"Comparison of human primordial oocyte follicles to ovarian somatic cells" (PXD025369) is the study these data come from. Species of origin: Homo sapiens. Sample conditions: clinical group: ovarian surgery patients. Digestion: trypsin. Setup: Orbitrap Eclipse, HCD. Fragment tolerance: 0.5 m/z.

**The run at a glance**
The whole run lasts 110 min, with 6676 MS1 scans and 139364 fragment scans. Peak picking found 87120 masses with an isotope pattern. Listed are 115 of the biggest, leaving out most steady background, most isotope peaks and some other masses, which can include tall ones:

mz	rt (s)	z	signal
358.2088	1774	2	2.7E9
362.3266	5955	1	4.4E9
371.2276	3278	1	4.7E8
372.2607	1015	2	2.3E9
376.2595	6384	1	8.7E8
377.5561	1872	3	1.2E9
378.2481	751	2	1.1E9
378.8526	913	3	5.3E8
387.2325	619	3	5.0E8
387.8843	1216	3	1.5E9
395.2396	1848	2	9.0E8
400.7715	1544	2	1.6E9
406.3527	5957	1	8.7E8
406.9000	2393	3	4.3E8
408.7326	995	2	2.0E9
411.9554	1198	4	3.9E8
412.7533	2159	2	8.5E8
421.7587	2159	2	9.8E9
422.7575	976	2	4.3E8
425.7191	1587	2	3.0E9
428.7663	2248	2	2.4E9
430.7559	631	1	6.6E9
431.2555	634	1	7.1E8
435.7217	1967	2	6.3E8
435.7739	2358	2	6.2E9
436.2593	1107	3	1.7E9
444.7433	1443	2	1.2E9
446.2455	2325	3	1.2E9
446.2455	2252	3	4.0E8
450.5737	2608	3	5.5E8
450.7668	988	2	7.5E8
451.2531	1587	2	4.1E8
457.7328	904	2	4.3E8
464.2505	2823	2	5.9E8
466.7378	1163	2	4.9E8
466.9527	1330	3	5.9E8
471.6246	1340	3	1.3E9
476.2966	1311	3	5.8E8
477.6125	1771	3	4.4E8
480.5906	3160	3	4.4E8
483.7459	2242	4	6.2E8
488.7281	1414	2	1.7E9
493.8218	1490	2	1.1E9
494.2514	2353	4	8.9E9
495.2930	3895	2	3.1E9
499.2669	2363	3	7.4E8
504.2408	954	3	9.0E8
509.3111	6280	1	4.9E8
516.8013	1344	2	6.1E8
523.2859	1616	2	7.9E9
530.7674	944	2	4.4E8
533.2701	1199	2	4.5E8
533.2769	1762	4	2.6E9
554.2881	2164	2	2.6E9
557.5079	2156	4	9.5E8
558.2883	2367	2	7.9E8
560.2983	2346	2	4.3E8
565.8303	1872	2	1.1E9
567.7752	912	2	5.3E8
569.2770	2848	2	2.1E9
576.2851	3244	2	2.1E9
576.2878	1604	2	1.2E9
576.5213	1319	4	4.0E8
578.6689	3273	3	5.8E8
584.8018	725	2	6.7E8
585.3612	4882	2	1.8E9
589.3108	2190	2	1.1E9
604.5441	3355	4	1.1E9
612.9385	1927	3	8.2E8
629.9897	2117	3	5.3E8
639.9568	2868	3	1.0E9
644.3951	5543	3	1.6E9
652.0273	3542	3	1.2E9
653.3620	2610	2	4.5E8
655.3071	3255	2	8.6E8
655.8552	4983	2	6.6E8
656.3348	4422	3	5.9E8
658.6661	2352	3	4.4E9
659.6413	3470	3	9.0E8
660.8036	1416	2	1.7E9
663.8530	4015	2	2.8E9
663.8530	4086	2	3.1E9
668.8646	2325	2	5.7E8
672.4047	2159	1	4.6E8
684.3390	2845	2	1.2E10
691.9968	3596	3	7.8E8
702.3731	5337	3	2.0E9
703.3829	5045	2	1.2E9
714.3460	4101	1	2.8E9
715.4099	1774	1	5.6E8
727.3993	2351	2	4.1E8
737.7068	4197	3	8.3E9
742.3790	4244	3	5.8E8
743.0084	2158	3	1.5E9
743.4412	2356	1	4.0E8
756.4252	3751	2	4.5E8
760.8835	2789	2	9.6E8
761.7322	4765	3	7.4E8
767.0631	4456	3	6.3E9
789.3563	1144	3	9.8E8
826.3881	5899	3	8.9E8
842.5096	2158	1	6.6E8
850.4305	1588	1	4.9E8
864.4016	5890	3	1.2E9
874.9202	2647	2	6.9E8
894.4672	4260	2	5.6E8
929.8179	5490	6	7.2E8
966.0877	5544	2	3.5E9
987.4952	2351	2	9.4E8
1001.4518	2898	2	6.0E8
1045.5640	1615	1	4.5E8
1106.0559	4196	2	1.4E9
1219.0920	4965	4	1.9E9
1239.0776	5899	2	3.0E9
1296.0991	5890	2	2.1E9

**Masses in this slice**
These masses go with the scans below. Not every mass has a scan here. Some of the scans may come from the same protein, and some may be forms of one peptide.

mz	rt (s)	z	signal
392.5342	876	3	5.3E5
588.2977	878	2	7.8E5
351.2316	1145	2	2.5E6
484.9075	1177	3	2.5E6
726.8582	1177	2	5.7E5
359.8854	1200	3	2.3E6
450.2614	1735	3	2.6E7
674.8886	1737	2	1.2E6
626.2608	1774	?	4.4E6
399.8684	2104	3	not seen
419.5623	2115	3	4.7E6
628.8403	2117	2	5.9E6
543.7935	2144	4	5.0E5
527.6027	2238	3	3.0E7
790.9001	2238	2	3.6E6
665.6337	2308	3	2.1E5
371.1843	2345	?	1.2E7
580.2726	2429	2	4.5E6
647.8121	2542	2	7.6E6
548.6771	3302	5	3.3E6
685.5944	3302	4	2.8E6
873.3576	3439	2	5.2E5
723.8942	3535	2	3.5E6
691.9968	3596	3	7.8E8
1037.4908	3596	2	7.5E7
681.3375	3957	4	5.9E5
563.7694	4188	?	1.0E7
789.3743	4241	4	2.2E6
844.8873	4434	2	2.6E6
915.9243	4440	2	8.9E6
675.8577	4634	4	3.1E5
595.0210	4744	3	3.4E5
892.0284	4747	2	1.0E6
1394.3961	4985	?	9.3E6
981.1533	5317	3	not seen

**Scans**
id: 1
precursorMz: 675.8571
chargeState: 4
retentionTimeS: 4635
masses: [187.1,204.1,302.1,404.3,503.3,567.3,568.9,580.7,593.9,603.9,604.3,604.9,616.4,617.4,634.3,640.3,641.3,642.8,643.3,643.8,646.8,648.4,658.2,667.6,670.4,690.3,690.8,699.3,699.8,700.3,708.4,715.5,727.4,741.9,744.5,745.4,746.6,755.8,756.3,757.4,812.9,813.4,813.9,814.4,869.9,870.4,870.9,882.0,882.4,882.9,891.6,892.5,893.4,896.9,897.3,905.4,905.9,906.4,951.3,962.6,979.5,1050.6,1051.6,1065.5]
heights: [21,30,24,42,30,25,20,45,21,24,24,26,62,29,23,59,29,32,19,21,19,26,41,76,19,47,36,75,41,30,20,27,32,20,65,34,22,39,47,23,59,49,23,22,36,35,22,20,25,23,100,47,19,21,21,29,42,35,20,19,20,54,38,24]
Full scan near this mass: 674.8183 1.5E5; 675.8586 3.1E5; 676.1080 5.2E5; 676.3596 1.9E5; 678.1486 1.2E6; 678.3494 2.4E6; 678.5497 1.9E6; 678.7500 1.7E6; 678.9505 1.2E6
Proposed sequence: GTHTAVSSNDRASLINNAFQLVSIGK
Estimated confidence: almost certain, 99%
Alternatives: none found
From: Endoplasmic reticulum aminopeptidase 1 (ERAP1, Q9NZ08)
Assigned peaks: y2 (204.1) | y4 (404.3) | y5 (503.3) | y6 (616.4) | y7 (744.5) | y8 (891.6) | y9 (962.6) | y25+++ (882.0) | b6 (567.3) | b13++ (642.8) | b14++ (699.3) | b15++ (756.3) | b16++ (812.9) | b17++ (869.9) | b17+++ (580.7) | b18++ (905.9) | b18+++ (604.3) | b19++ (979.5) | y2-NH3 (187.1) | y6 iso1 (617.4) | y7 iso1 (745.4) | y8 iso1 (892.5)

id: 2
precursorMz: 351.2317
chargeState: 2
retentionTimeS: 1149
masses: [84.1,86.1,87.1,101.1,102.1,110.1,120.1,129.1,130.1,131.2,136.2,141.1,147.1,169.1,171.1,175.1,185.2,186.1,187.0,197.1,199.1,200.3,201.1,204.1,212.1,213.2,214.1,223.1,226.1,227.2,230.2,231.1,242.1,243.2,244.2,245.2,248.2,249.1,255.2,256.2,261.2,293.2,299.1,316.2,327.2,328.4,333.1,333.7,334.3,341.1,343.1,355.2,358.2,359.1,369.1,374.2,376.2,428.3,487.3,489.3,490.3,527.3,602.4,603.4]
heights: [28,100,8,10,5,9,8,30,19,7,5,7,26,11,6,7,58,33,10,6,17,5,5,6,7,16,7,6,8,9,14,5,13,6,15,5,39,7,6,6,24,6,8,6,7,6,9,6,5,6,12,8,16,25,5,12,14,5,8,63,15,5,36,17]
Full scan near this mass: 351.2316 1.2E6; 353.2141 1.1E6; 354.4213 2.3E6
Proposed sequence: SVGVVLK
Estimated confidence: more likely than not, 70%
Alternatives: none found
From: Low-density lipoprotein receptor-related protein 6 (LRP6, O75581), if the peptide is right
Assigned peaks: y1 (147.1) | y3 (359.1) | b3 (244.2) | b4 (343.1) | y1-H2O (129.1) | y2-H2O (242.1) | b2-H2O (169.1) | b3-H2O (226.1) | imm. L/I (86.1)

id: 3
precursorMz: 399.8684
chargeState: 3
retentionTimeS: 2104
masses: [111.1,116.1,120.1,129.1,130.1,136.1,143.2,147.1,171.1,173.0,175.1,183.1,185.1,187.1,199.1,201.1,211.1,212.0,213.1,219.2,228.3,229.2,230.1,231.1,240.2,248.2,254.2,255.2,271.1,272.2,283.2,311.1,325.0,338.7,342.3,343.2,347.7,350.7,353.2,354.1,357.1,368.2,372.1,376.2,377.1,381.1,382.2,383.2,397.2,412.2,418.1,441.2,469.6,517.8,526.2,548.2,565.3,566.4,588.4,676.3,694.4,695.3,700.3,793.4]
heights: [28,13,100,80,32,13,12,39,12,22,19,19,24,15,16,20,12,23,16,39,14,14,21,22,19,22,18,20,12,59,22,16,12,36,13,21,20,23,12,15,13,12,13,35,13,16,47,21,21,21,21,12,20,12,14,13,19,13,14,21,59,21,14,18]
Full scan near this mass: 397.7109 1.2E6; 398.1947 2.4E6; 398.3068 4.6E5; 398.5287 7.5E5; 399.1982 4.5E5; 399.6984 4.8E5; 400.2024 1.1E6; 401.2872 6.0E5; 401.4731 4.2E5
Proposed sequence: EQFVEFRDK
Estimated confidence: more likely than not, 65%
Alternatives: none found
From: Calumenin (CALU, O43852), if the peptide is right
Assigned peaks: y1 (147.1) | y3 (418.1) | y4 (565.3) | y4++ (283.2) | y5 (694.4) | y5++ (347.7) | y6 (793.4) | y6++ (397.2) | y1-H2O (129.1) | a2 (230.1) | imm. F (120.1) | y5 iso1 (695.3)

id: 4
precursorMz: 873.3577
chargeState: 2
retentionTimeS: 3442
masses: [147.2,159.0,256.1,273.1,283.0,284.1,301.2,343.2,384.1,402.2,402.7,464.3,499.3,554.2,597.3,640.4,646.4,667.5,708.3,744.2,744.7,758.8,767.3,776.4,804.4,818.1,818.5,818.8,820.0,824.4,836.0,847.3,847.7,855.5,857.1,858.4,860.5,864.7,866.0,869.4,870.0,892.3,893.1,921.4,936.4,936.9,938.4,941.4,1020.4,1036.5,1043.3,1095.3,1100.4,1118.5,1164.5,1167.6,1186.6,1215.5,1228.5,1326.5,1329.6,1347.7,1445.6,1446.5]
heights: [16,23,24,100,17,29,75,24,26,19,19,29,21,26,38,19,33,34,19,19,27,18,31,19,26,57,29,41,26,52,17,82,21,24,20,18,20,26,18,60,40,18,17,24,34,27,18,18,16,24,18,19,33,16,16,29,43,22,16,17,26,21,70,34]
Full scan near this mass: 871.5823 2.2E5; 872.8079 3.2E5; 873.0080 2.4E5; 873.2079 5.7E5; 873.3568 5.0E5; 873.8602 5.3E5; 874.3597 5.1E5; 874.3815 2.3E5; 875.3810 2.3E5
Proposed sequence: NWTEDM(ox)EGGISS(ph)PVK
Estimated confidence: highly likely, 85%
Alternatives: NWTEDM(ox)EGGIS(ph)SPVK (less likely, 10%)
The site of the modification is ambiguous.
From: Nuclear factor 1 C-type (NFIC, P08651)
Assigned peaks for the leading candidate: y1 (147.2) | y3 (343.2) | y5 (597.3) | y7 (767.3) | y10 (1100.4) | y11 (1215.5) | y13 (1445.6) | b2 (301.2) | b3 (402.2) | b5 (646.4) | b9 (1036.5) | y5-H3PO4 (499.3) | y9-H3PO4 (855.5) | y12-H2O (1326.5) | y13-H3PO4 (1347.7) | b2-H2O (283.0) | b2-NH3 (284.1) | b6-NH3 (776.4) | a2 (273.1) | b3-H2O or y7++ (384.1) | imm. W (159.0) | y13 iso1 (1446.5)

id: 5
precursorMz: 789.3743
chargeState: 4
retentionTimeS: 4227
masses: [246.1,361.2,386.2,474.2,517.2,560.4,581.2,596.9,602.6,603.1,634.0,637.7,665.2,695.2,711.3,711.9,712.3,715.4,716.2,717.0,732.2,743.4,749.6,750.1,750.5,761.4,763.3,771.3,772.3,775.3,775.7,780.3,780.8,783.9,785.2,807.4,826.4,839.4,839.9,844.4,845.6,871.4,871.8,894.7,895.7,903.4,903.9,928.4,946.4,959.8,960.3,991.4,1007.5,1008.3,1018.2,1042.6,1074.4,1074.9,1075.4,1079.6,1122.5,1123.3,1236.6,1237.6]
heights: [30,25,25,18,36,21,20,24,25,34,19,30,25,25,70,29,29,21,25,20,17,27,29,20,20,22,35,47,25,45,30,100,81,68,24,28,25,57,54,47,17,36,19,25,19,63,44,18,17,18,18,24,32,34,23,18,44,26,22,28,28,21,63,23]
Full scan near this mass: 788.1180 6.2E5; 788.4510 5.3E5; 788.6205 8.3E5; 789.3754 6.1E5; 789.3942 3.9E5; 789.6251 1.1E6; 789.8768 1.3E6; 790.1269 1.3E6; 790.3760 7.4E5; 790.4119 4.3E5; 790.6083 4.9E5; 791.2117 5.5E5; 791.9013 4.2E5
Proposed sequence: EREM(ox)AEIRDQM(ox)QQQLNDYEQLLDVK
Estimated confidence: almost certain, 99%
Alternatives: none found
From: Lamin-B1 (LMNB1, P20700)
Assigned peaks: y2 (246.1) | y3 (361.2) | y4 (474.2) | y6 (715.4) | y7 (844.4) | y8 (1007.5) | y9 (1122.5) | y10 (1236.6) | b10++ (637.7) | b11++ (711.3) | b12++ (775.3) | b12+++ (517.2) | b13++ (839.4) | b14++ (903.4) | b15++ (960.3) | b17++ (1074.4) | b18+++ (771.3) | y7-H2O (826.4) | y7 iso1 (845.6) | y9 iso1 (1123.3) | y10 iso1 (1237.6)

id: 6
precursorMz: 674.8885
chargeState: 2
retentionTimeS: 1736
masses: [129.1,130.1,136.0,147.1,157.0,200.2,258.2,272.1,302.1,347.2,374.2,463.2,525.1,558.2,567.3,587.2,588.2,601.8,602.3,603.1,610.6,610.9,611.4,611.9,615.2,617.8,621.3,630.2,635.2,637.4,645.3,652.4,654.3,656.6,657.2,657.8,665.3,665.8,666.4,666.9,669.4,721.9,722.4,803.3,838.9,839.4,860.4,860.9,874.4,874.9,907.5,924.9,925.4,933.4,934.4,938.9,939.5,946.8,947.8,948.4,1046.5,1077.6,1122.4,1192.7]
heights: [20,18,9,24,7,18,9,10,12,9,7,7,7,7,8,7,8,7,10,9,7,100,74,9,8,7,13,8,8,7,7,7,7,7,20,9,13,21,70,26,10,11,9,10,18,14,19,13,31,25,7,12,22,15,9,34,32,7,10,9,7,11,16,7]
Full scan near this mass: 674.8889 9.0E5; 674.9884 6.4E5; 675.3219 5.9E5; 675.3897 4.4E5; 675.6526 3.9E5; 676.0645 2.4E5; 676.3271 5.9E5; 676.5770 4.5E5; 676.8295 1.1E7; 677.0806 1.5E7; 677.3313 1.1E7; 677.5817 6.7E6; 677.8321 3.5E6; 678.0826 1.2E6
Proposed sequence: RDIIRAVGAYSK
Estimated confidence: almost certain, 99%
Alternatives: none found
From: Protease 1 (P15636, Achromobacter lyticus), a common contaminant
Assigned peaks: y1 (147.1) | y5 (525.1) | y10 (1077.6) | y11 (1192.7) | b2 (272.1) | b5 (654.3) | b11++ (601.8) | b5-NH3 (637.4) | a1 or y1-H2O (129.1) | p-H2O++ (666.4) | imm. Y (136.0)

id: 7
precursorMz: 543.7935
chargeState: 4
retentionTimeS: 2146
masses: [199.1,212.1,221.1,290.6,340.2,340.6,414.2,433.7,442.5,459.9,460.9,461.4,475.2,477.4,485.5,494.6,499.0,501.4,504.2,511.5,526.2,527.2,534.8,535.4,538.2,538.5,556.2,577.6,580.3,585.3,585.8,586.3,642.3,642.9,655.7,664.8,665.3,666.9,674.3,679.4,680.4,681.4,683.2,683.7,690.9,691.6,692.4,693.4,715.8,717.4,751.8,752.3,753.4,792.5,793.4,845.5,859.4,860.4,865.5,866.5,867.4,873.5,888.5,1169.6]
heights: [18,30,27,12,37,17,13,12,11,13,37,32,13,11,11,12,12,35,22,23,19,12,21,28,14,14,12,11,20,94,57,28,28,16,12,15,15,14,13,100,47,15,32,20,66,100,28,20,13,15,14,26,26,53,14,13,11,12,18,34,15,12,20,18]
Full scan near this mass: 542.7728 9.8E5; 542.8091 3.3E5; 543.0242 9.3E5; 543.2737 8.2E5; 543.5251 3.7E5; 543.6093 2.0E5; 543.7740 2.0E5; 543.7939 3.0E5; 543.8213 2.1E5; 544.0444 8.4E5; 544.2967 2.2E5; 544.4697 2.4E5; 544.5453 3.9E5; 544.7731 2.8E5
Proposed sequence: VPRNPDIPNPALAQREEQK
Estimated confidence: highly likely, 90%
Alternatives: none found
From: SWI/SNF-related matrix-associated actin-dependent regulator of chromatin subfamily A member 1 (SMARCA1, P28370)
Assigned peaks: y7 (888.5) | y8++ (501.4) | y10 (1169.6) | y10++ (585.3) | y11++ (642.3) | y12++ (690.9) | y12+++ (460.9) | b6 (679.4) | b6++ (340.2) | b7 (792.5) | b6 iso1 (680.4) | b7 iso1 (793.4)

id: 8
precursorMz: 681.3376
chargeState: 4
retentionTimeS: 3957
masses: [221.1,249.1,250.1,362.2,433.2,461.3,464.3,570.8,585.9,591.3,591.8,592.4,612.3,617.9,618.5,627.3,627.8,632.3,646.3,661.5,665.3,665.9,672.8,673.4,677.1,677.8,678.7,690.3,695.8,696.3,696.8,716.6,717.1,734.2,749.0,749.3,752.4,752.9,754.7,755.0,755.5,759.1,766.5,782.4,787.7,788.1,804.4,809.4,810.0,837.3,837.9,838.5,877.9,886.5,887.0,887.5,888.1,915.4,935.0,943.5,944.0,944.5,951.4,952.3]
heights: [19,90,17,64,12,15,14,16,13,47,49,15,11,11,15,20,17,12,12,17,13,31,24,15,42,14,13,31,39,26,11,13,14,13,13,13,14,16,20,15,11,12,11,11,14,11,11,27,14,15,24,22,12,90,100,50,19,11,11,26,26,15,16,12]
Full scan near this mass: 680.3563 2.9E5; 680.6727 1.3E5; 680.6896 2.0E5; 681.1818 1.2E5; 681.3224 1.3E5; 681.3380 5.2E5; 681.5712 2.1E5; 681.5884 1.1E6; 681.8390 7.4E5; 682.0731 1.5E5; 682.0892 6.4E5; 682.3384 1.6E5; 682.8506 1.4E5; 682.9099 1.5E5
Proposed sequence: (pyro)-QHIVNDM(ox)NPGNLHLFINAYNSRR
Estimated confidence: almost certain, 99%
Alternatives: none found
From: Protein NDRG1 (NDRG1, Q92597)
Assigned peaks: y6 (766.5) | y11++ (695.8) | y12++ (752.4) | y14++ (837.9) | y15++ (886.5) | y15+++ (591.3) | y16++ (943.5) | b2 (249.1) | b3 (362.2) | b4 (461.3) | b6 (690.3) | b7 (837.3) | b8 (951.4) | a2 (221.1) | y13++ or a7 (809.4) | p-H2O++++ (677.1) | b8 iso1 (952.3)

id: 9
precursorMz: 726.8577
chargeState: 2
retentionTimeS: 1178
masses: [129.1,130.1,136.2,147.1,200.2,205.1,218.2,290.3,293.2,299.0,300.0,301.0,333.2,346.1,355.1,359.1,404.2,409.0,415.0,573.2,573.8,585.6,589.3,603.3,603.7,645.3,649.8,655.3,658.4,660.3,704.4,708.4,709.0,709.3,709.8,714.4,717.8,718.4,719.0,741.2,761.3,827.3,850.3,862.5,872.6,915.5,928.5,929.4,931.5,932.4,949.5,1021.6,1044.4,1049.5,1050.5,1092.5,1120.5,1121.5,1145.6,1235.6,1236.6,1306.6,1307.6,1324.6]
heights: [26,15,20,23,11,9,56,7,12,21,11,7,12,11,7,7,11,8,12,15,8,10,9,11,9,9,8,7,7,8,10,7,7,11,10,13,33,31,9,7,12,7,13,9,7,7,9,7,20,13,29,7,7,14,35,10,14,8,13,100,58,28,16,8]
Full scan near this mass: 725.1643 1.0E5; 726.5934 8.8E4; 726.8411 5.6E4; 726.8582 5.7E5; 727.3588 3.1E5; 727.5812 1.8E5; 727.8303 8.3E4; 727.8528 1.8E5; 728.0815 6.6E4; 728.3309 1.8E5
Proposed sequence: GSYTIGRDAQADAK
Estimated confidence: almost certain, 99%
Alternatives: none found
From: BTB/POZ domain-containing protein KCTD12 (KCTD12, Q96CX2)
Assigned peaks: y1 (147.1) | y2 (218.2) | y3 (333.2) | y4 (404.2) | y6 (603.3) | y7 (718.4) | y9 (931.5) | y10 (1044.4) | y11 (1145.6) | y11++ (573.8) | y12++ (655.3) | b4 (409.0) | b8 (850.3) | b10 (1049.5) | b11 (1120.5) | b12 (1235.6) | b13 (1306.6) | y1-H2O (129.1) | y2-H2O (200.2) | b3-H2O (290.3) | a10 (1021.6) | p-H2O++ (717.8) | imm. Y (136.2) | y9 iso1 (932.4) | b11 iso1 (1121.5) | b12 iso1 (1236.6) | b13 iso1 (1307.6)

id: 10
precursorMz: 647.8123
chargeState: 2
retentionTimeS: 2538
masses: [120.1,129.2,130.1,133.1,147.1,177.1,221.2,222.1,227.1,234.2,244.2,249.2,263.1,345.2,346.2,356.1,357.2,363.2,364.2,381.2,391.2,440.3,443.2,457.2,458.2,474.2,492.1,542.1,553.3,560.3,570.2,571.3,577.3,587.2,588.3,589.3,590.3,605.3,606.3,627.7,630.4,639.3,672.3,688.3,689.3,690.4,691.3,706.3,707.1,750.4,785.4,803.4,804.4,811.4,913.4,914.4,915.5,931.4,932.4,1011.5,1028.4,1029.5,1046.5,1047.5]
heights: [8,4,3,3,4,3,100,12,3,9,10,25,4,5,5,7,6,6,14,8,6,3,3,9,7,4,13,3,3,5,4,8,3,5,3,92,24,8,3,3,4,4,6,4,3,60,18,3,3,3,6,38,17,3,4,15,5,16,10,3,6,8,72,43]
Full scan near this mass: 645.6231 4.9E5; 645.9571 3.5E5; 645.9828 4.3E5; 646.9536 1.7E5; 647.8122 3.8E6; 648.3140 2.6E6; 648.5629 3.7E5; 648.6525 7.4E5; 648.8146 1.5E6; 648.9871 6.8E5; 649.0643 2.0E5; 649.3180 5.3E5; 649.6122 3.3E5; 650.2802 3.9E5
Proposed sequence: TFDQLTPEESK
Estimated confidence: almost certain, 99%
Alternatives: none found
From: Calumenin (CALU, O43852)
Assigned peaks: y1 (147.1) | y2 (234.2) | y3 (363.2) | y5 (589.3) | y6 (690.4) | y7 (803.4) | y8 (931.4) | y9 (1046.5) | b2 (249.2) | b3 (364.2) | b5 (605.3) | b6 (706.3) | b8 (932.4) | y1-H2O (129.2) | y3-H2O (345.2) | y5-H2O (571.3) | y6-H2O (672.3) | y8-H2O (913.4) | y9-H2O (1028.4) | y9-NH3 (1029.5) | b5-H2O (587.2) | b6-H2O (688.3) | a2 (221.2) | a5 (577.3) | b4 or y4 (492.1) | b8-H2O or y8-NH3 (914.4) | imm. F (120.1) | y5 iso1 (590.3) | b5 iso1 (606.3) | y6 iso1 (691.3) | y7 iso1 (804.4) | y9 iso1 (1047.5)

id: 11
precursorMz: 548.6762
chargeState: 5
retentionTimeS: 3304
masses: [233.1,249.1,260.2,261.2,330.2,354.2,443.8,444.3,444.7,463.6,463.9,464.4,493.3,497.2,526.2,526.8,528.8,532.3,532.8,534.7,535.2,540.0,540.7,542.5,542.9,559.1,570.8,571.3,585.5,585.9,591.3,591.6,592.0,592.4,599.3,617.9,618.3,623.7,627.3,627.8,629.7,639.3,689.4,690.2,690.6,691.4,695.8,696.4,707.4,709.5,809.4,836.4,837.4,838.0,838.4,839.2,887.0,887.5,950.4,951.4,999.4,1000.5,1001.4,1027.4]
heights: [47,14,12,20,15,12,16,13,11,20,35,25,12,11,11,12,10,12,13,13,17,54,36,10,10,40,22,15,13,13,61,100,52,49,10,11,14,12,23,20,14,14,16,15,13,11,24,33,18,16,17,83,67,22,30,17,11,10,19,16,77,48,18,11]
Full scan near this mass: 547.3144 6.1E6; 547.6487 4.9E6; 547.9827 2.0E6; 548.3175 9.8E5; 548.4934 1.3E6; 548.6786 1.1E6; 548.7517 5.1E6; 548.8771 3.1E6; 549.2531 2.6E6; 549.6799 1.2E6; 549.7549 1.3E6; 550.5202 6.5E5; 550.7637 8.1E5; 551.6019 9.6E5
Relative to scan 8, this peptide measures about 17.02 Da heavier. The peaks in common include that scan's y14++ and y15+++. Moved by the same mass: scan 8's b6 to 707.4.
Proposed sequence: QHIVNDM(ox)NPGNLHLFINAYNSRR
Estimated confidence: almost certain, 99%
Alternatives: none found
From: Protein NDRG1 (NDRG1, Q92597)
Assigned peaks: y4 (532.3) | y13++ (809.4) | y13+++ (540.0) | y14++ (838.0) | y14+++ (559.1) | y15+++ (591.6) | y16+++ (629.7) | b6 (707.4) | b6-H2O (689.4) | b7-H2O (836.4)

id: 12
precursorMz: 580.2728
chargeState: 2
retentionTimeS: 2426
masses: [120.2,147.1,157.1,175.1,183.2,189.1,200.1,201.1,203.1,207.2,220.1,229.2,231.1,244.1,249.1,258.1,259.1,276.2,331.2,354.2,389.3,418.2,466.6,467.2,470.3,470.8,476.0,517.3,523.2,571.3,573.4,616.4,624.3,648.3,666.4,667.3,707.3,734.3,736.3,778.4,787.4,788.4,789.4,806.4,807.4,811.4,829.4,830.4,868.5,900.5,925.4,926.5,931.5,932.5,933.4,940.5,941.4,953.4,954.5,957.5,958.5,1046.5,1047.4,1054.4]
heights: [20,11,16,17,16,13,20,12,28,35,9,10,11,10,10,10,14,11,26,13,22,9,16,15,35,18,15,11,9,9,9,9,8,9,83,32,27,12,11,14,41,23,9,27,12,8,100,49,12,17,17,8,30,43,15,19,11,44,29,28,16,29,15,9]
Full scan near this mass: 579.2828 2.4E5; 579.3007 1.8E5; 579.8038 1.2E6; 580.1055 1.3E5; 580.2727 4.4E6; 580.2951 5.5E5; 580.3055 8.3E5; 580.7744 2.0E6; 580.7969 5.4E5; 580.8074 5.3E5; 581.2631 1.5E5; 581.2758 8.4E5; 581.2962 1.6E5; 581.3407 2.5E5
Proposed sequence: SDQYGRVFTS
Estimated confidence: almost certain, 99%
Alternatives: none found
From: Protease 1 (P15636, Achromobacter lyticus), a common contaminant
Assigned peaks: y2 (207.2) | y3 (354.2) | y6 (666.4) | y7 (829.4) | y8 (957.5) | b2 (203.1) | b3 (331.2) | b6 (707.3) | b7 (806.4) | b8 (953.4) | b9 (1054.4) | y2-H2O (189.1) | y6-H2O (648.3) | y7-H2O (811.4) | y8-NH3 (940.5) | y8-H2O++ (470.3) | a2 (175.1) | a5 (523.2) | a7 (778.4) | a8 (925.4) | p-H2O++ (571.3) | imm. F (120.2) | y6 iso1 (667.3) | b7 iso1 (807.4) | y7 iso1 (830.4) | y8-NH3 iso1 (941.4) | b8 iso1 (954.5) | y8 iso1 (958.5)

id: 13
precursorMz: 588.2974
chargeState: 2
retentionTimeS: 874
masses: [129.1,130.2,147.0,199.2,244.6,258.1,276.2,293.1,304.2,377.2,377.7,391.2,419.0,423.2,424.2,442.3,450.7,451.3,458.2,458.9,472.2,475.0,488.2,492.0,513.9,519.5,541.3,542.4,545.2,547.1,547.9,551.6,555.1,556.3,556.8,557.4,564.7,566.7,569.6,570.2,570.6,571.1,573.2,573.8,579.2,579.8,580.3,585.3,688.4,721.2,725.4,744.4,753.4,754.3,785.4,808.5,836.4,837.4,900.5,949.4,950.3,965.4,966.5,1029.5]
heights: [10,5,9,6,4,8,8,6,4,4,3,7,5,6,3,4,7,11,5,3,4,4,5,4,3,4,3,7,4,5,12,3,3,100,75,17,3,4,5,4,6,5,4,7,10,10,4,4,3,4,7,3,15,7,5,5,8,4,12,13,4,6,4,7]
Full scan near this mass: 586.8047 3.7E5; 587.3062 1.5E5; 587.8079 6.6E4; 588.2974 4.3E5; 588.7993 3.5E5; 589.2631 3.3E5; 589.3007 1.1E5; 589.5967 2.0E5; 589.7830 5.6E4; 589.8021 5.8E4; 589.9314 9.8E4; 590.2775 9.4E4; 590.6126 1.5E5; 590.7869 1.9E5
Proposed sequence: RFSPPPAM(ox)EK
Estimated confidence: almost certain, 99%
Alternatives: none found
From: Pseudouridine-5'-phosphatase (PUDP, Q08623)
Assigned peaks: y1 (147.0) | y3 (423.2) | y6 (688.4) | y7 (785.4) | b2 (304.2) | b3 (391.2) | b4 (488.2) | b5 (585.3) | b7 (753.4) | b8 (900.5) | b9 (1029.5) | y2-H2O (258.1) | y5-H2O (573.2) | a7 (725.4) | a1 or y1-H2O (129.1) | y2 or a2 (276.2) | p-H2O++ (579.2) | b7 iso1 (754.3)

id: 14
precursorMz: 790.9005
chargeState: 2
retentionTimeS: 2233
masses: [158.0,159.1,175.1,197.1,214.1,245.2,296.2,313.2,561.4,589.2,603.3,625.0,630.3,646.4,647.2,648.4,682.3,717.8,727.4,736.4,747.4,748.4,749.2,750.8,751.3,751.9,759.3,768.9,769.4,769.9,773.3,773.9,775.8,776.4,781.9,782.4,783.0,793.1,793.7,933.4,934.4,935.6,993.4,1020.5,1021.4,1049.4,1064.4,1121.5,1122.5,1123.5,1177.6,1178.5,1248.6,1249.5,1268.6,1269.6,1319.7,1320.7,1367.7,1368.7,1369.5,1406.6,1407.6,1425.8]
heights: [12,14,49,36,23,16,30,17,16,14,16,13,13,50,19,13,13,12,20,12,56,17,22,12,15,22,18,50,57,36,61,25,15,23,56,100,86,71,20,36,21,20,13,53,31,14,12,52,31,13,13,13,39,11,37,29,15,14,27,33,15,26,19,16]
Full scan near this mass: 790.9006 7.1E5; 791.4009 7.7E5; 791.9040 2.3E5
Proposed sequence: GRVFTSWTGGGAAASR
Estimated confidence: almost certain, 99%
Alternatives: none found
From: Protease 1 (P15636, Achromobacter lyticus), a common contaminant
Assigned peaks: y1 (175.1) | y7 (589.2) | y8 (646.4) | y9 (747.4) | y10 (933.4) | y11 (1020.5) | y12 (1121.5) | y13 (1268.6) | y14 (1367.7) | b2 (214.1) | b3 (313.2) | b6 (648.4) | b10 (1049.4) | b12 (1177.6) | b13 (1248.6) | b13++ (625.0) | b14 (1319.7) | b15 (1406.6) | y1-NH3 (158.0) | y2-NH3 (245.2) | b2-NH3 (197.1) | b3-NH3 (296.2) | b6-H2O (630.3) | b5 or y12++ (561.4) | p-H2O++ (781.9) | imm. W (159.1) | y8 iso1 (647.2) | y9 iso1 (748.4) | y10 iso1 (934.4) | y11 iso1 (1021.4) | y12 iso1 (1122.5) | b13 iso1 (1249.5) | y13 iso1 (1269.6) | b14 iso1 (1320.7) | b15 iso1 (1407.6)

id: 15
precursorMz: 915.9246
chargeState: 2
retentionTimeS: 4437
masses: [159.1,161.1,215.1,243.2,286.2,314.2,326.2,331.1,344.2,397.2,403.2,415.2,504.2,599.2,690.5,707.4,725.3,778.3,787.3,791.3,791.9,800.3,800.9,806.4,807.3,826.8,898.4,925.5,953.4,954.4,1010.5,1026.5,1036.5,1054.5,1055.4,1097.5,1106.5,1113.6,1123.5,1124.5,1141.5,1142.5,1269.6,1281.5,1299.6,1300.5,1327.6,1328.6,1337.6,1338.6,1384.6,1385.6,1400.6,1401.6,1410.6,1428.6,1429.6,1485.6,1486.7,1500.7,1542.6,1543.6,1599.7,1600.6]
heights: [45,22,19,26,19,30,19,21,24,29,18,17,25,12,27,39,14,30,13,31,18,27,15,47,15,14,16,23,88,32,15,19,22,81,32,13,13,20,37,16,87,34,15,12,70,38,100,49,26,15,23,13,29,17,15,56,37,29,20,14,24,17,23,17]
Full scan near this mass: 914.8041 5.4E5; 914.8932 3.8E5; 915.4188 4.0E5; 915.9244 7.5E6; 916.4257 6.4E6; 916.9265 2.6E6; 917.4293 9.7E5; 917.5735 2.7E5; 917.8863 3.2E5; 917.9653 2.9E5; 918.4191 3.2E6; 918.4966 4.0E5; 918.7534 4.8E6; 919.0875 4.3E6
Relative to scan 12, the neutral mass is about 671.30 Da heavier. The peaks in common include scan 12's b3, b6, b7, b8 and b9. Moved by the same mass: that scan's y6 to 1337.6 (y14 here), y7 to 1500.7 (y15 here).
Proposed sequence: SDQYGRVFTSWTGGGAAA
Estimated confidence: almost certain, 99%
Alternatives: none found
From: Protease 1 (P15636, Achromobacter lyticus), a common contaminant
Assigned peaks: y2 (161.1) | y6 (403.2) | y7 (504.2) | y14 (1337.6) | y15 (1500.7) | b3 (331.1) | b6 (707.4) | b7 (806.4) | b8 (953.4) | b9 (1054.5) | b10 (1141.5) | b11 (1327.6) | b12 (1428.6) | b13 (1485.6) | b14 (1542.6) | b15 (1599.7) | b15++ (800.3) | y3-NH3 (215.1) | y12-H2O (1106.5) | b3-NH3 (314.2) | b9-H2O (1036.5) | b10-H2O (1123.5) | b12-H2O (1410.6) | a8 (925.5) | a9 (1026.5) | a12 (1400.6) | imm. W (159.1) | b7 iso1 (807.3) | b8 iso1 (954.4) | b9 iso1 (1055.4) | b10 iso1 (1142.5) | b11 iso1 (1328.6) | y14 iso1 (1338.6) | b12 iso1 (1429.6) | b13 iso1 (1486.7) | b14 iso1 (1543.6) | b15 iso1 (1600.6)

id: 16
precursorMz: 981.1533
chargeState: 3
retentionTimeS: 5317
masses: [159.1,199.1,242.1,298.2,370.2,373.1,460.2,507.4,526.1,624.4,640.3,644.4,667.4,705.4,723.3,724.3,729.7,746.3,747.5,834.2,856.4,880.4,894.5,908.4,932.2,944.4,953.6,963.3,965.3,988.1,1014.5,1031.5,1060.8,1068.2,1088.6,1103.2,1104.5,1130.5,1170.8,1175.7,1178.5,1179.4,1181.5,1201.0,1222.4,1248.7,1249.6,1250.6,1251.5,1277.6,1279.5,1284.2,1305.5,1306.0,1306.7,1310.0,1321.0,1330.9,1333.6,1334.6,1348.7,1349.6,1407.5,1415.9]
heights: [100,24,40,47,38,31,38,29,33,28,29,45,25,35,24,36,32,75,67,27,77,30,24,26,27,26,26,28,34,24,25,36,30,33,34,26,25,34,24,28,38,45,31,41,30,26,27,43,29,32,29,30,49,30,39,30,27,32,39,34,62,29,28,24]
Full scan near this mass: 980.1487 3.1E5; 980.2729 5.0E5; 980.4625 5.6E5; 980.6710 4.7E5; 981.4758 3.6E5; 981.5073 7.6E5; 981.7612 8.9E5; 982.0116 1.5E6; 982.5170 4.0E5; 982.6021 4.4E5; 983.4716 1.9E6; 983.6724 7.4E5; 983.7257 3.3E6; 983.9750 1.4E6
Proposed sequence: unknown

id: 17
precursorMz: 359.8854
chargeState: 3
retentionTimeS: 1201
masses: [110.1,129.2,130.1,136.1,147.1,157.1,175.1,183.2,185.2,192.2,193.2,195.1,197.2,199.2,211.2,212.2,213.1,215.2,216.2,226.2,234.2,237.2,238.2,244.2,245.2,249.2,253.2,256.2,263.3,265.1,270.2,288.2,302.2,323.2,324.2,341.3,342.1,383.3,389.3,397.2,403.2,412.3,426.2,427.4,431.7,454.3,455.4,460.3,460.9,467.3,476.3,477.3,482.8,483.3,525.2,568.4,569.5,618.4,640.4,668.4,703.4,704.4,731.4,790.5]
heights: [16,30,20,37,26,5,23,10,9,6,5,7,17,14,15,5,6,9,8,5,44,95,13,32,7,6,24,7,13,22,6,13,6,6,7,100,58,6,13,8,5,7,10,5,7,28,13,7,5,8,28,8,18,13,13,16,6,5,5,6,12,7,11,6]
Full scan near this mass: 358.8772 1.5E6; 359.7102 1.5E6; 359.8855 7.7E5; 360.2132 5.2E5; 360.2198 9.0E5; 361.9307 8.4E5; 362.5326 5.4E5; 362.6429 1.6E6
Against scan 6, the neutral mass is about 271.13 Da lighter. The peaks in common include that scan's y1 and y5. Shifted by that mass: that scan's b5 to 383.3 (b3 here).
Proposed sequence: IIRAVGAYSK
Estimated confidence: almost certain, 99%
Alternatives: none found
From: Protease 1 (P15636, Achromobacter lyticus), a common contaminant
Assigned peaks: y1 (147.1) | y2 (234.2) | y3 (397.2) | y5 (525.2) | y5++ (263.3) | y8++ (426.2) | y9++ (482.8) | b3 (383.3) | b3++ (192.2) | b4 (454.3) | b7++ (341.3) | y1-H2O (129.2) | a2 or y3++ (199.2) | imm. Y (136.1)

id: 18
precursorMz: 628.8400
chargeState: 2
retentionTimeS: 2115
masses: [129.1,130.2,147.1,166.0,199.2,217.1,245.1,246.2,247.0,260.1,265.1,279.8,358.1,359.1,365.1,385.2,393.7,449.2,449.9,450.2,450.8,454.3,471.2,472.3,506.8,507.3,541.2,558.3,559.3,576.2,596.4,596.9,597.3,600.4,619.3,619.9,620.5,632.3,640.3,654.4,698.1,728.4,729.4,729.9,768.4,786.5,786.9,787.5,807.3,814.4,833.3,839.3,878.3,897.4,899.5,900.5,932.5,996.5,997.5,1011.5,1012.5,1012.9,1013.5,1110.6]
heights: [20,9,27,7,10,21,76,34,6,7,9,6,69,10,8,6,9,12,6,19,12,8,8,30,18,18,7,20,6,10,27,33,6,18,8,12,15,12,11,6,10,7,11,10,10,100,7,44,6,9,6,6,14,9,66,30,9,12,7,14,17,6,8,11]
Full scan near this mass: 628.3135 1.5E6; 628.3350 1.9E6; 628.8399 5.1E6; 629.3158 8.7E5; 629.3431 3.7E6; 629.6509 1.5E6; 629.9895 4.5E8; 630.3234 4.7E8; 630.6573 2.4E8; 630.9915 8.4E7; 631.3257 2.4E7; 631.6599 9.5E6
Proposed sequence: DELLGEKPEVK
Estimated confidence: almost certain, 99%
Alternatives: none found
From: Nuclear factor 1 C-type (NFIC, P08651)
Assigned peaks: y1 (147.1) | y2 (246.2) | y4 (472.3) | y5 (600.4) | y6 (729.4) | y7 (786.5) | y8 (899.5) | y8++ (450.2) | y9 (1012.5) | y9++ (507.3) | b2 (245.1) | b3 (358.1) | b4 (471.2) | b9 (1011.5) | b10 (1110.6) | y1-H2O (129.1) | y4-H2O (454.3) | b7-NH3 (768.4) | a2 (217.1) | y7++ or b7++ (393.7) | p-H2O++ (619.9) | b3 iso1 (359.1) | y8 iso1 (900.5)

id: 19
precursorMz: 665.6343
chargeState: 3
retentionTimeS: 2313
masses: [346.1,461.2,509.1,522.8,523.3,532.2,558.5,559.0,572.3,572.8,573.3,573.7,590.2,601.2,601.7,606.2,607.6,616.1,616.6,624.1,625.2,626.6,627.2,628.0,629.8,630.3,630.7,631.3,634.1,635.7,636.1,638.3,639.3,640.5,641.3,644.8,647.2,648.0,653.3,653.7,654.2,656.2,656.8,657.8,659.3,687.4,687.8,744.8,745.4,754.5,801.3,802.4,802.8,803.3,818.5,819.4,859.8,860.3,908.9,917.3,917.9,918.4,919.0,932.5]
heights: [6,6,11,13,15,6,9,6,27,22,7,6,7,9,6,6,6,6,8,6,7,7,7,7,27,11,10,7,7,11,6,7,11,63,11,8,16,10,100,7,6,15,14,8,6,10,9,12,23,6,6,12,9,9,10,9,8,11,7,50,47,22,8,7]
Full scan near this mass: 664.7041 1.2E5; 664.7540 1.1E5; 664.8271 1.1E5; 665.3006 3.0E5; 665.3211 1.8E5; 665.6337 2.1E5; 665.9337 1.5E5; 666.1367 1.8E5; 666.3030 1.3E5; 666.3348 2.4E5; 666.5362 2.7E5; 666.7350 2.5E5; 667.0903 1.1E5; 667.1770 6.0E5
Proposed sequence: RRNQAIYAAVDDDDDDAA with an M+1 precursor
Estimated confidence: almost certain, 99%
Alternatives: none found
From: Lariat debranching enzyme (DBR1, Q9UK59)
Assigned peaks: b9++ (523.3) | b10++ (572.3) | b12++ (687.4) | b13++ (745.4) | b14++ (802.4) | b15++ (860.3) | b16++ (917.3)

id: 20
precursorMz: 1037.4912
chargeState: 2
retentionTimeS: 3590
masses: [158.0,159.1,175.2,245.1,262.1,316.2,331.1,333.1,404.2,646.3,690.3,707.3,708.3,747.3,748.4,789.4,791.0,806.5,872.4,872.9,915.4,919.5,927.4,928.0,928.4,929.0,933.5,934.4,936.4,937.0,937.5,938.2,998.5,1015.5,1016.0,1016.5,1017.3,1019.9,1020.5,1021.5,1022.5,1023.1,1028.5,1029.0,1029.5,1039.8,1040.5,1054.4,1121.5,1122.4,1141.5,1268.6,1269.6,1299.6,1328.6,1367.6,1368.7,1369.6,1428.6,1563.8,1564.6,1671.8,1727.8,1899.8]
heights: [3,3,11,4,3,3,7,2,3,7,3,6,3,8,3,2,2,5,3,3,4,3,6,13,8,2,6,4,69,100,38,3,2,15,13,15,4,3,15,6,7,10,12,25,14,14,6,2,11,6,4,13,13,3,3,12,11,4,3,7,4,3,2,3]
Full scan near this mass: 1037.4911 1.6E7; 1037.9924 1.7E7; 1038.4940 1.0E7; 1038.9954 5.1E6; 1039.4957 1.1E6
Compared with scan 15, the neutral mass is about 243.13 Da heavier. Shared peaks include that scan's b3, b6, b7, b9, b10 and b12. Moved by the same mass: that scan's y2 to 404.2 (y4 here), y6 to 646.3 (y8 here), y7 to 747.3 (y9 here).
Proposed sequence: SDQYGRVFTSWTGGGAAASR
Estimated confidence: almost certain, 99%
Alternatives: none found
From: Protease 1 (P15636, Achromobacter lyticus), a common contaminant
Assigned peaks: y1 (175.2) | y2 (262.1) | y3 (333.1) | y4 (404.2) | y8 (646.3) | y9 (747.3) | y10 (933.5) | y11 (1020.5) | y12 (1121.5) | y13 (1268.6) | y14 (1367.6) | y16++ (791.0) | y17++ (872.4) | b3 (331.1) | b6 (707.3) | b7 (806.5) | b9 (1054.4) | b10 (1141.5) | b12 (1428.6) | b19 (1899.8) | y1-NH3 (158.0) | y2-NH3 (245.1) | y3-NH3 (316.2) | y10-H2O (915.4) | y16-NH3 (1563.8) | y18-H2O++ (927.4) | b6-NH3 (690.3) | b7-NH3 (789.4) | a11 (1299.6) | b8-NH3 or y18++ (936.4) | p-H2O++ (1028.5) | imm. W (159.1) | b6 iso1 (708.3) | y9 iso1 (748.4) | y11 iso1 (1021.5) | y12 iso1 (1122.4) | y13 iso1 (1269.6) | y14 iso1 (1368.7) | y16-NH3 iso1 (1564.6)

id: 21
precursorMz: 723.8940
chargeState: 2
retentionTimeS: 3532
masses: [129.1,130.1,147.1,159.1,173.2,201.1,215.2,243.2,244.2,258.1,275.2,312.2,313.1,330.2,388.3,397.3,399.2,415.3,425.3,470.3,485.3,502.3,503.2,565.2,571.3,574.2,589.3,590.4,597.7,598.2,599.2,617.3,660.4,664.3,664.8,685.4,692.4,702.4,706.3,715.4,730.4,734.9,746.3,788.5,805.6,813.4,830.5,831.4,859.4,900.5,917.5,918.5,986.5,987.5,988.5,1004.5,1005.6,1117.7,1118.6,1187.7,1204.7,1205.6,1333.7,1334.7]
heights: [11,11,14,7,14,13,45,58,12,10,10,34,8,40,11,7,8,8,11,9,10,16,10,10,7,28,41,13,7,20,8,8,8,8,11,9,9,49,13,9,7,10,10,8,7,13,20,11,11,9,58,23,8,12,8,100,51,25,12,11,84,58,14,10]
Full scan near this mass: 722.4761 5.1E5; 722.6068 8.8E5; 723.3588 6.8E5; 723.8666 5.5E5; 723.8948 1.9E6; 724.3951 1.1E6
Proposed sequence: IESLSSQLSNLQK
Estimated confidence: almost certain, 99%
Alternatives: none found
From: Lamin-B1 (LMNB1, P20700)
Assigned peaks: y1 (147.1) | y2 (275.2) | y3 (388.3) | y4 (502.3) | y5 (589.3) | y6 (702.4) | y7 (830.5) | y8 (917.5) | y9 (1004.5) | y10 (1117.7) | y11 (1204.7) | y12 (1333.7) | b2 (243.2) | b3 (330.2) | b6 (617.3) | y1-H2O (129.1) | y1-NH3 (130.1) | y2-NH3 (258.1) | y4-NH3 (485.3) | y5-H2O (571.3) | y6-NH3 (685.4) | y7-NH3 (813.4) | y8-NH3 (900.5) | y9-H2O (986.5) | y9-NH3 (987.5) | y11-NH3 (1187.7) | b3-H2O (312.2) | b4-H2O (425.3) | a2 (215.2) | a4 (415.3) | y5 iso1 (590.4) | y7 iso1 (831.4) | y8 iso1 (918.5) | y9-NH3 iso1 (988.5) | y9 iso1 (1005.6) | y10 iso1 (1118.6) | y11 iso1 (1205.6) | y12 iso1 (1334.7)

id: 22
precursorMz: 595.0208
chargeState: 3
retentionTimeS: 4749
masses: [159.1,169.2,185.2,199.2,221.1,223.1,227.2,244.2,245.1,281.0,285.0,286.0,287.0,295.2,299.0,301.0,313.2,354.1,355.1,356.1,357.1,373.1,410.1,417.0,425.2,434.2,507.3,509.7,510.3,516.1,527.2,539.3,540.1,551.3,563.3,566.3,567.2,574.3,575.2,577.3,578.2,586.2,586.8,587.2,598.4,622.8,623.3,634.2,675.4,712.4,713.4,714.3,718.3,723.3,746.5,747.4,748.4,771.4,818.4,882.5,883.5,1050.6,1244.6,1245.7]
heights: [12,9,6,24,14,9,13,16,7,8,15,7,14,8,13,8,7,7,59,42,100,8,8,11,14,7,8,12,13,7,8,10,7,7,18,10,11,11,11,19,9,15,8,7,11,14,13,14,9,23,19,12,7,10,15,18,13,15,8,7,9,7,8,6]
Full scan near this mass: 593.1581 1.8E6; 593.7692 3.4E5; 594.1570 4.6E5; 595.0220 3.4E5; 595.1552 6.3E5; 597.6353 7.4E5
Proposed sequence: LLPSQPPPAAVNALGLPK
Estimated confidence: almost certain, 99%
Alternatives: none found
From: Palladin (PALLD, Q8WX93)
Assigned peaks: y2 (244.2) | y3 (357.1) | y6 (598.4) | y7 (712.4) | y9 (882.5) | y11 (1050.6) | y12++ (574.3) | y13 (1244.6) | y13++ (622.8) | b2 (227.2) | b5 (539.3) | y5-NH3 (510.3) | b9-H2O (883.5) | a2 (199.2) | y13 iso1 (1245.7)

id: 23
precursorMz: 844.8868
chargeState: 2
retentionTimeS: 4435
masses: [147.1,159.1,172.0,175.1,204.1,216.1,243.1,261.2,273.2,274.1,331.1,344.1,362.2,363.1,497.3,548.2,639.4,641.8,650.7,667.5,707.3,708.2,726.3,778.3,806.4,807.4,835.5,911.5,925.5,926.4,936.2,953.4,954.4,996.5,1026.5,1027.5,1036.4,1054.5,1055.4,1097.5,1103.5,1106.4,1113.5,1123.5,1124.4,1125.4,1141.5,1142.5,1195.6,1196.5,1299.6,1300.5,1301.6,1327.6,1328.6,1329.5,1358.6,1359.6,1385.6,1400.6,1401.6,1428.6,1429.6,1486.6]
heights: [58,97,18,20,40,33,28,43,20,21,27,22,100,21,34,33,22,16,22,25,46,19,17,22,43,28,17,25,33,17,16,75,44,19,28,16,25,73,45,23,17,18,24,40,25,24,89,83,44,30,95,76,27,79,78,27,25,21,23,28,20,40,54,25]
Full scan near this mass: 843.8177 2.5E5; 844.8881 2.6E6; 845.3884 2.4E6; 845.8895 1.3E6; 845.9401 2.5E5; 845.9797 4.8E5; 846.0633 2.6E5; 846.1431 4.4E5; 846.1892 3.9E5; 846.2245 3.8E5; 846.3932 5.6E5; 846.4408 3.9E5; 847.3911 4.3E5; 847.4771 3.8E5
Compared with scan 15, this peptide measures about 142.08 Da lighter. The peaks in common include that scan's b3, b6, b7, b8, b9, b10, b11 and b12. Moved by the same mass: scan 15's y6 to 261.2 (y4 here), y7 to 362.2 (y5 here), y14 to 1195.6 (y12 here), y15 to 1358.6 (y13 here).
Proposed sequence: SDQYGRVFTSWTGGGA
Estimated confidence: almost certain, 99%
Alternatives: none found
From: Protease 1 (P15636, Achromobacter lyticus), a common contaminant
Assigned peaks: y2 (147.1) | y3 (204.1) | y4 (261.2) | y5 (362.2) | y6 (548.2) | y12 (1195.6) | y13 (1358.6) | y14 (1486.6) | b3 (331.1) | b6 (707.3) | b7 (806.4) | b8 (953.4) | b9 (1054.5) | b10 (1141.5) | b11 (1327.6) | b12 (1428.6) | y4-H2O (243.1) | y5-H2O (344.1) | b9-H2O (1036.4) | b10-H2O (1123.5) | a2 (175.1) | a7 (778.3) | a9 (1026.5) | a10 (1113.5) | a12 (1400.6) | imm. W (159.1) | y5 iso1 (363.1) | b6 iso1 (708.2) | b7 iso1 (807.4) | b8 iso1 (954.4) | b9 iso1 (1055.4) | y12 iso1 (1196.5) | b11 iso1 (1328.6) | y13 iso1 (1359.6)

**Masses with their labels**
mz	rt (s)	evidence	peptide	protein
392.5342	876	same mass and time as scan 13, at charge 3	RFSPPPAM(ox)EK	PUDP
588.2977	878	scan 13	RFSPPPAM(ox)EK	PUDP
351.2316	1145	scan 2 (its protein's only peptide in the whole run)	SVGVVLK (uncertain)	LRP6, if the peptide is right (rests on one peptide)
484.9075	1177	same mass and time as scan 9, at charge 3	GSYTIGRDAQADAK	KCTD12
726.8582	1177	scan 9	GSYTIGRDAQADAK	KCTD12
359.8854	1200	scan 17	IIRAVGAYSK	Protease 1 (P15636) of Achromobacter lyticus, a contaminant
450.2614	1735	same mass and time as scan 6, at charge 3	RDIIRAVGAYSK	Protease 1 (P15636) of Achromobacter lyticus, a contaminant
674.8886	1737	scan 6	RDIIRAVGAYSK	Protease 1 (P15636) of Achromobacter lyticus, a contaminant
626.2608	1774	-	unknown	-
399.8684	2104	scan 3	EQFVEFRDK (uncertain)	CALU, if the peptide is right
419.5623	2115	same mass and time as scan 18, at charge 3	DELLGEKPEVK	NFIC
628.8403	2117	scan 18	DELLGEKPEVK	NFIC
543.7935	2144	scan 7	VPRNPDIPNPALAQREEQK	SMARCA1
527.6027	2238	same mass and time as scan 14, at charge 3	GRVFTSWTGGGAAASR	Protease 1 (P15636) of Achromobacter lyticus, a contaminant
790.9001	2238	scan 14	GRVFTSWTGGGAAASR	Protease 1 (P15636) of Achromobacter lyticus, a contaminant
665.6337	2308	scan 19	RRNQAIYAAVDDDDDDAA with an M+1 precursor	DBR1
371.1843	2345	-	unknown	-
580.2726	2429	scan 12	SDQYGRVFTS	Protease 1 (P15636) of Achromobacter lyticus, a contaminant
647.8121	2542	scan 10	TFDQLTPEESK	CALU
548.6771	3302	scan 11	QHIVNDM(ox)NPGNLHLFINAYNSRR	NDRG1
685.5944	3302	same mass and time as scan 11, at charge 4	QHIVNDM(ox)NPGNLHLFINAYNSRR	NDRG1
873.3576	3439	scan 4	NWTEDM(ox)EGGISS(ph)PVK (site uncertain)	NFIC
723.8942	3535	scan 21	IESLSSQLSNLQK	LMNB1
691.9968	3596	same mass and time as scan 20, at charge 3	SDQYGRVFTSWTGGGAAASR	Protease 1 (P15636) of Achromobacter lyticus, a contaminant
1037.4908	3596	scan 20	SDQYGRVFTSWTGGGAAASR	Protease 1 (P15636) of Achromobacter lyticus, a contaminant
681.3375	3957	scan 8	(pyro)-QHIVNDM(ox)NPGNLHLFINAYNSRR	NDRG1
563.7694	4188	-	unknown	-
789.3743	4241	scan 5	EREM(ox)AEIRDQM(ox)QQQLNDYEQLLDVK	LMNB1
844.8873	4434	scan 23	SDQYGRVFTSWTGGGA	Protease 1 (P15636) of Achromobacter lyticus, a contaminant
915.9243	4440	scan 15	SDQYGRVFTSWTGGGAAA	Protease 1 (P15636) of Achromobacter lyticus, a contaminant
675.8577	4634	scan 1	GTHTAVSSNDRASLINNAFQLVSIGK	ERAP1
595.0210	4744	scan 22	LLPSQPPPAAVNALGLPK	PALLD
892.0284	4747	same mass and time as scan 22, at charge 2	LLPSQPPPAAVNALGLPK	PALLD
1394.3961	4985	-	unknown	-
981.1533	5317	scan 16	unknown	-

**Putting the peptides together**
- Scans 4 and 18: 2 peptides of Nuclear factor 1 C-type (NFIC, P08651). These scans cover residues 59-69 and 312-326 of its 508 residues.
- Scans 5 and 21: 2 peptides of Lamin-B1 (LMNB1, P20700). These scans cover residues 300-312 and 343-367 of its 586 residues.
- Scans 6, 12, 14, 15, 17, 20 and 23: 7 peptides of Protease 1 (P15636, Achromobacter lyticus), a common contaminant. These scans cover residues 224-235 and 429-448 of its 653 residues.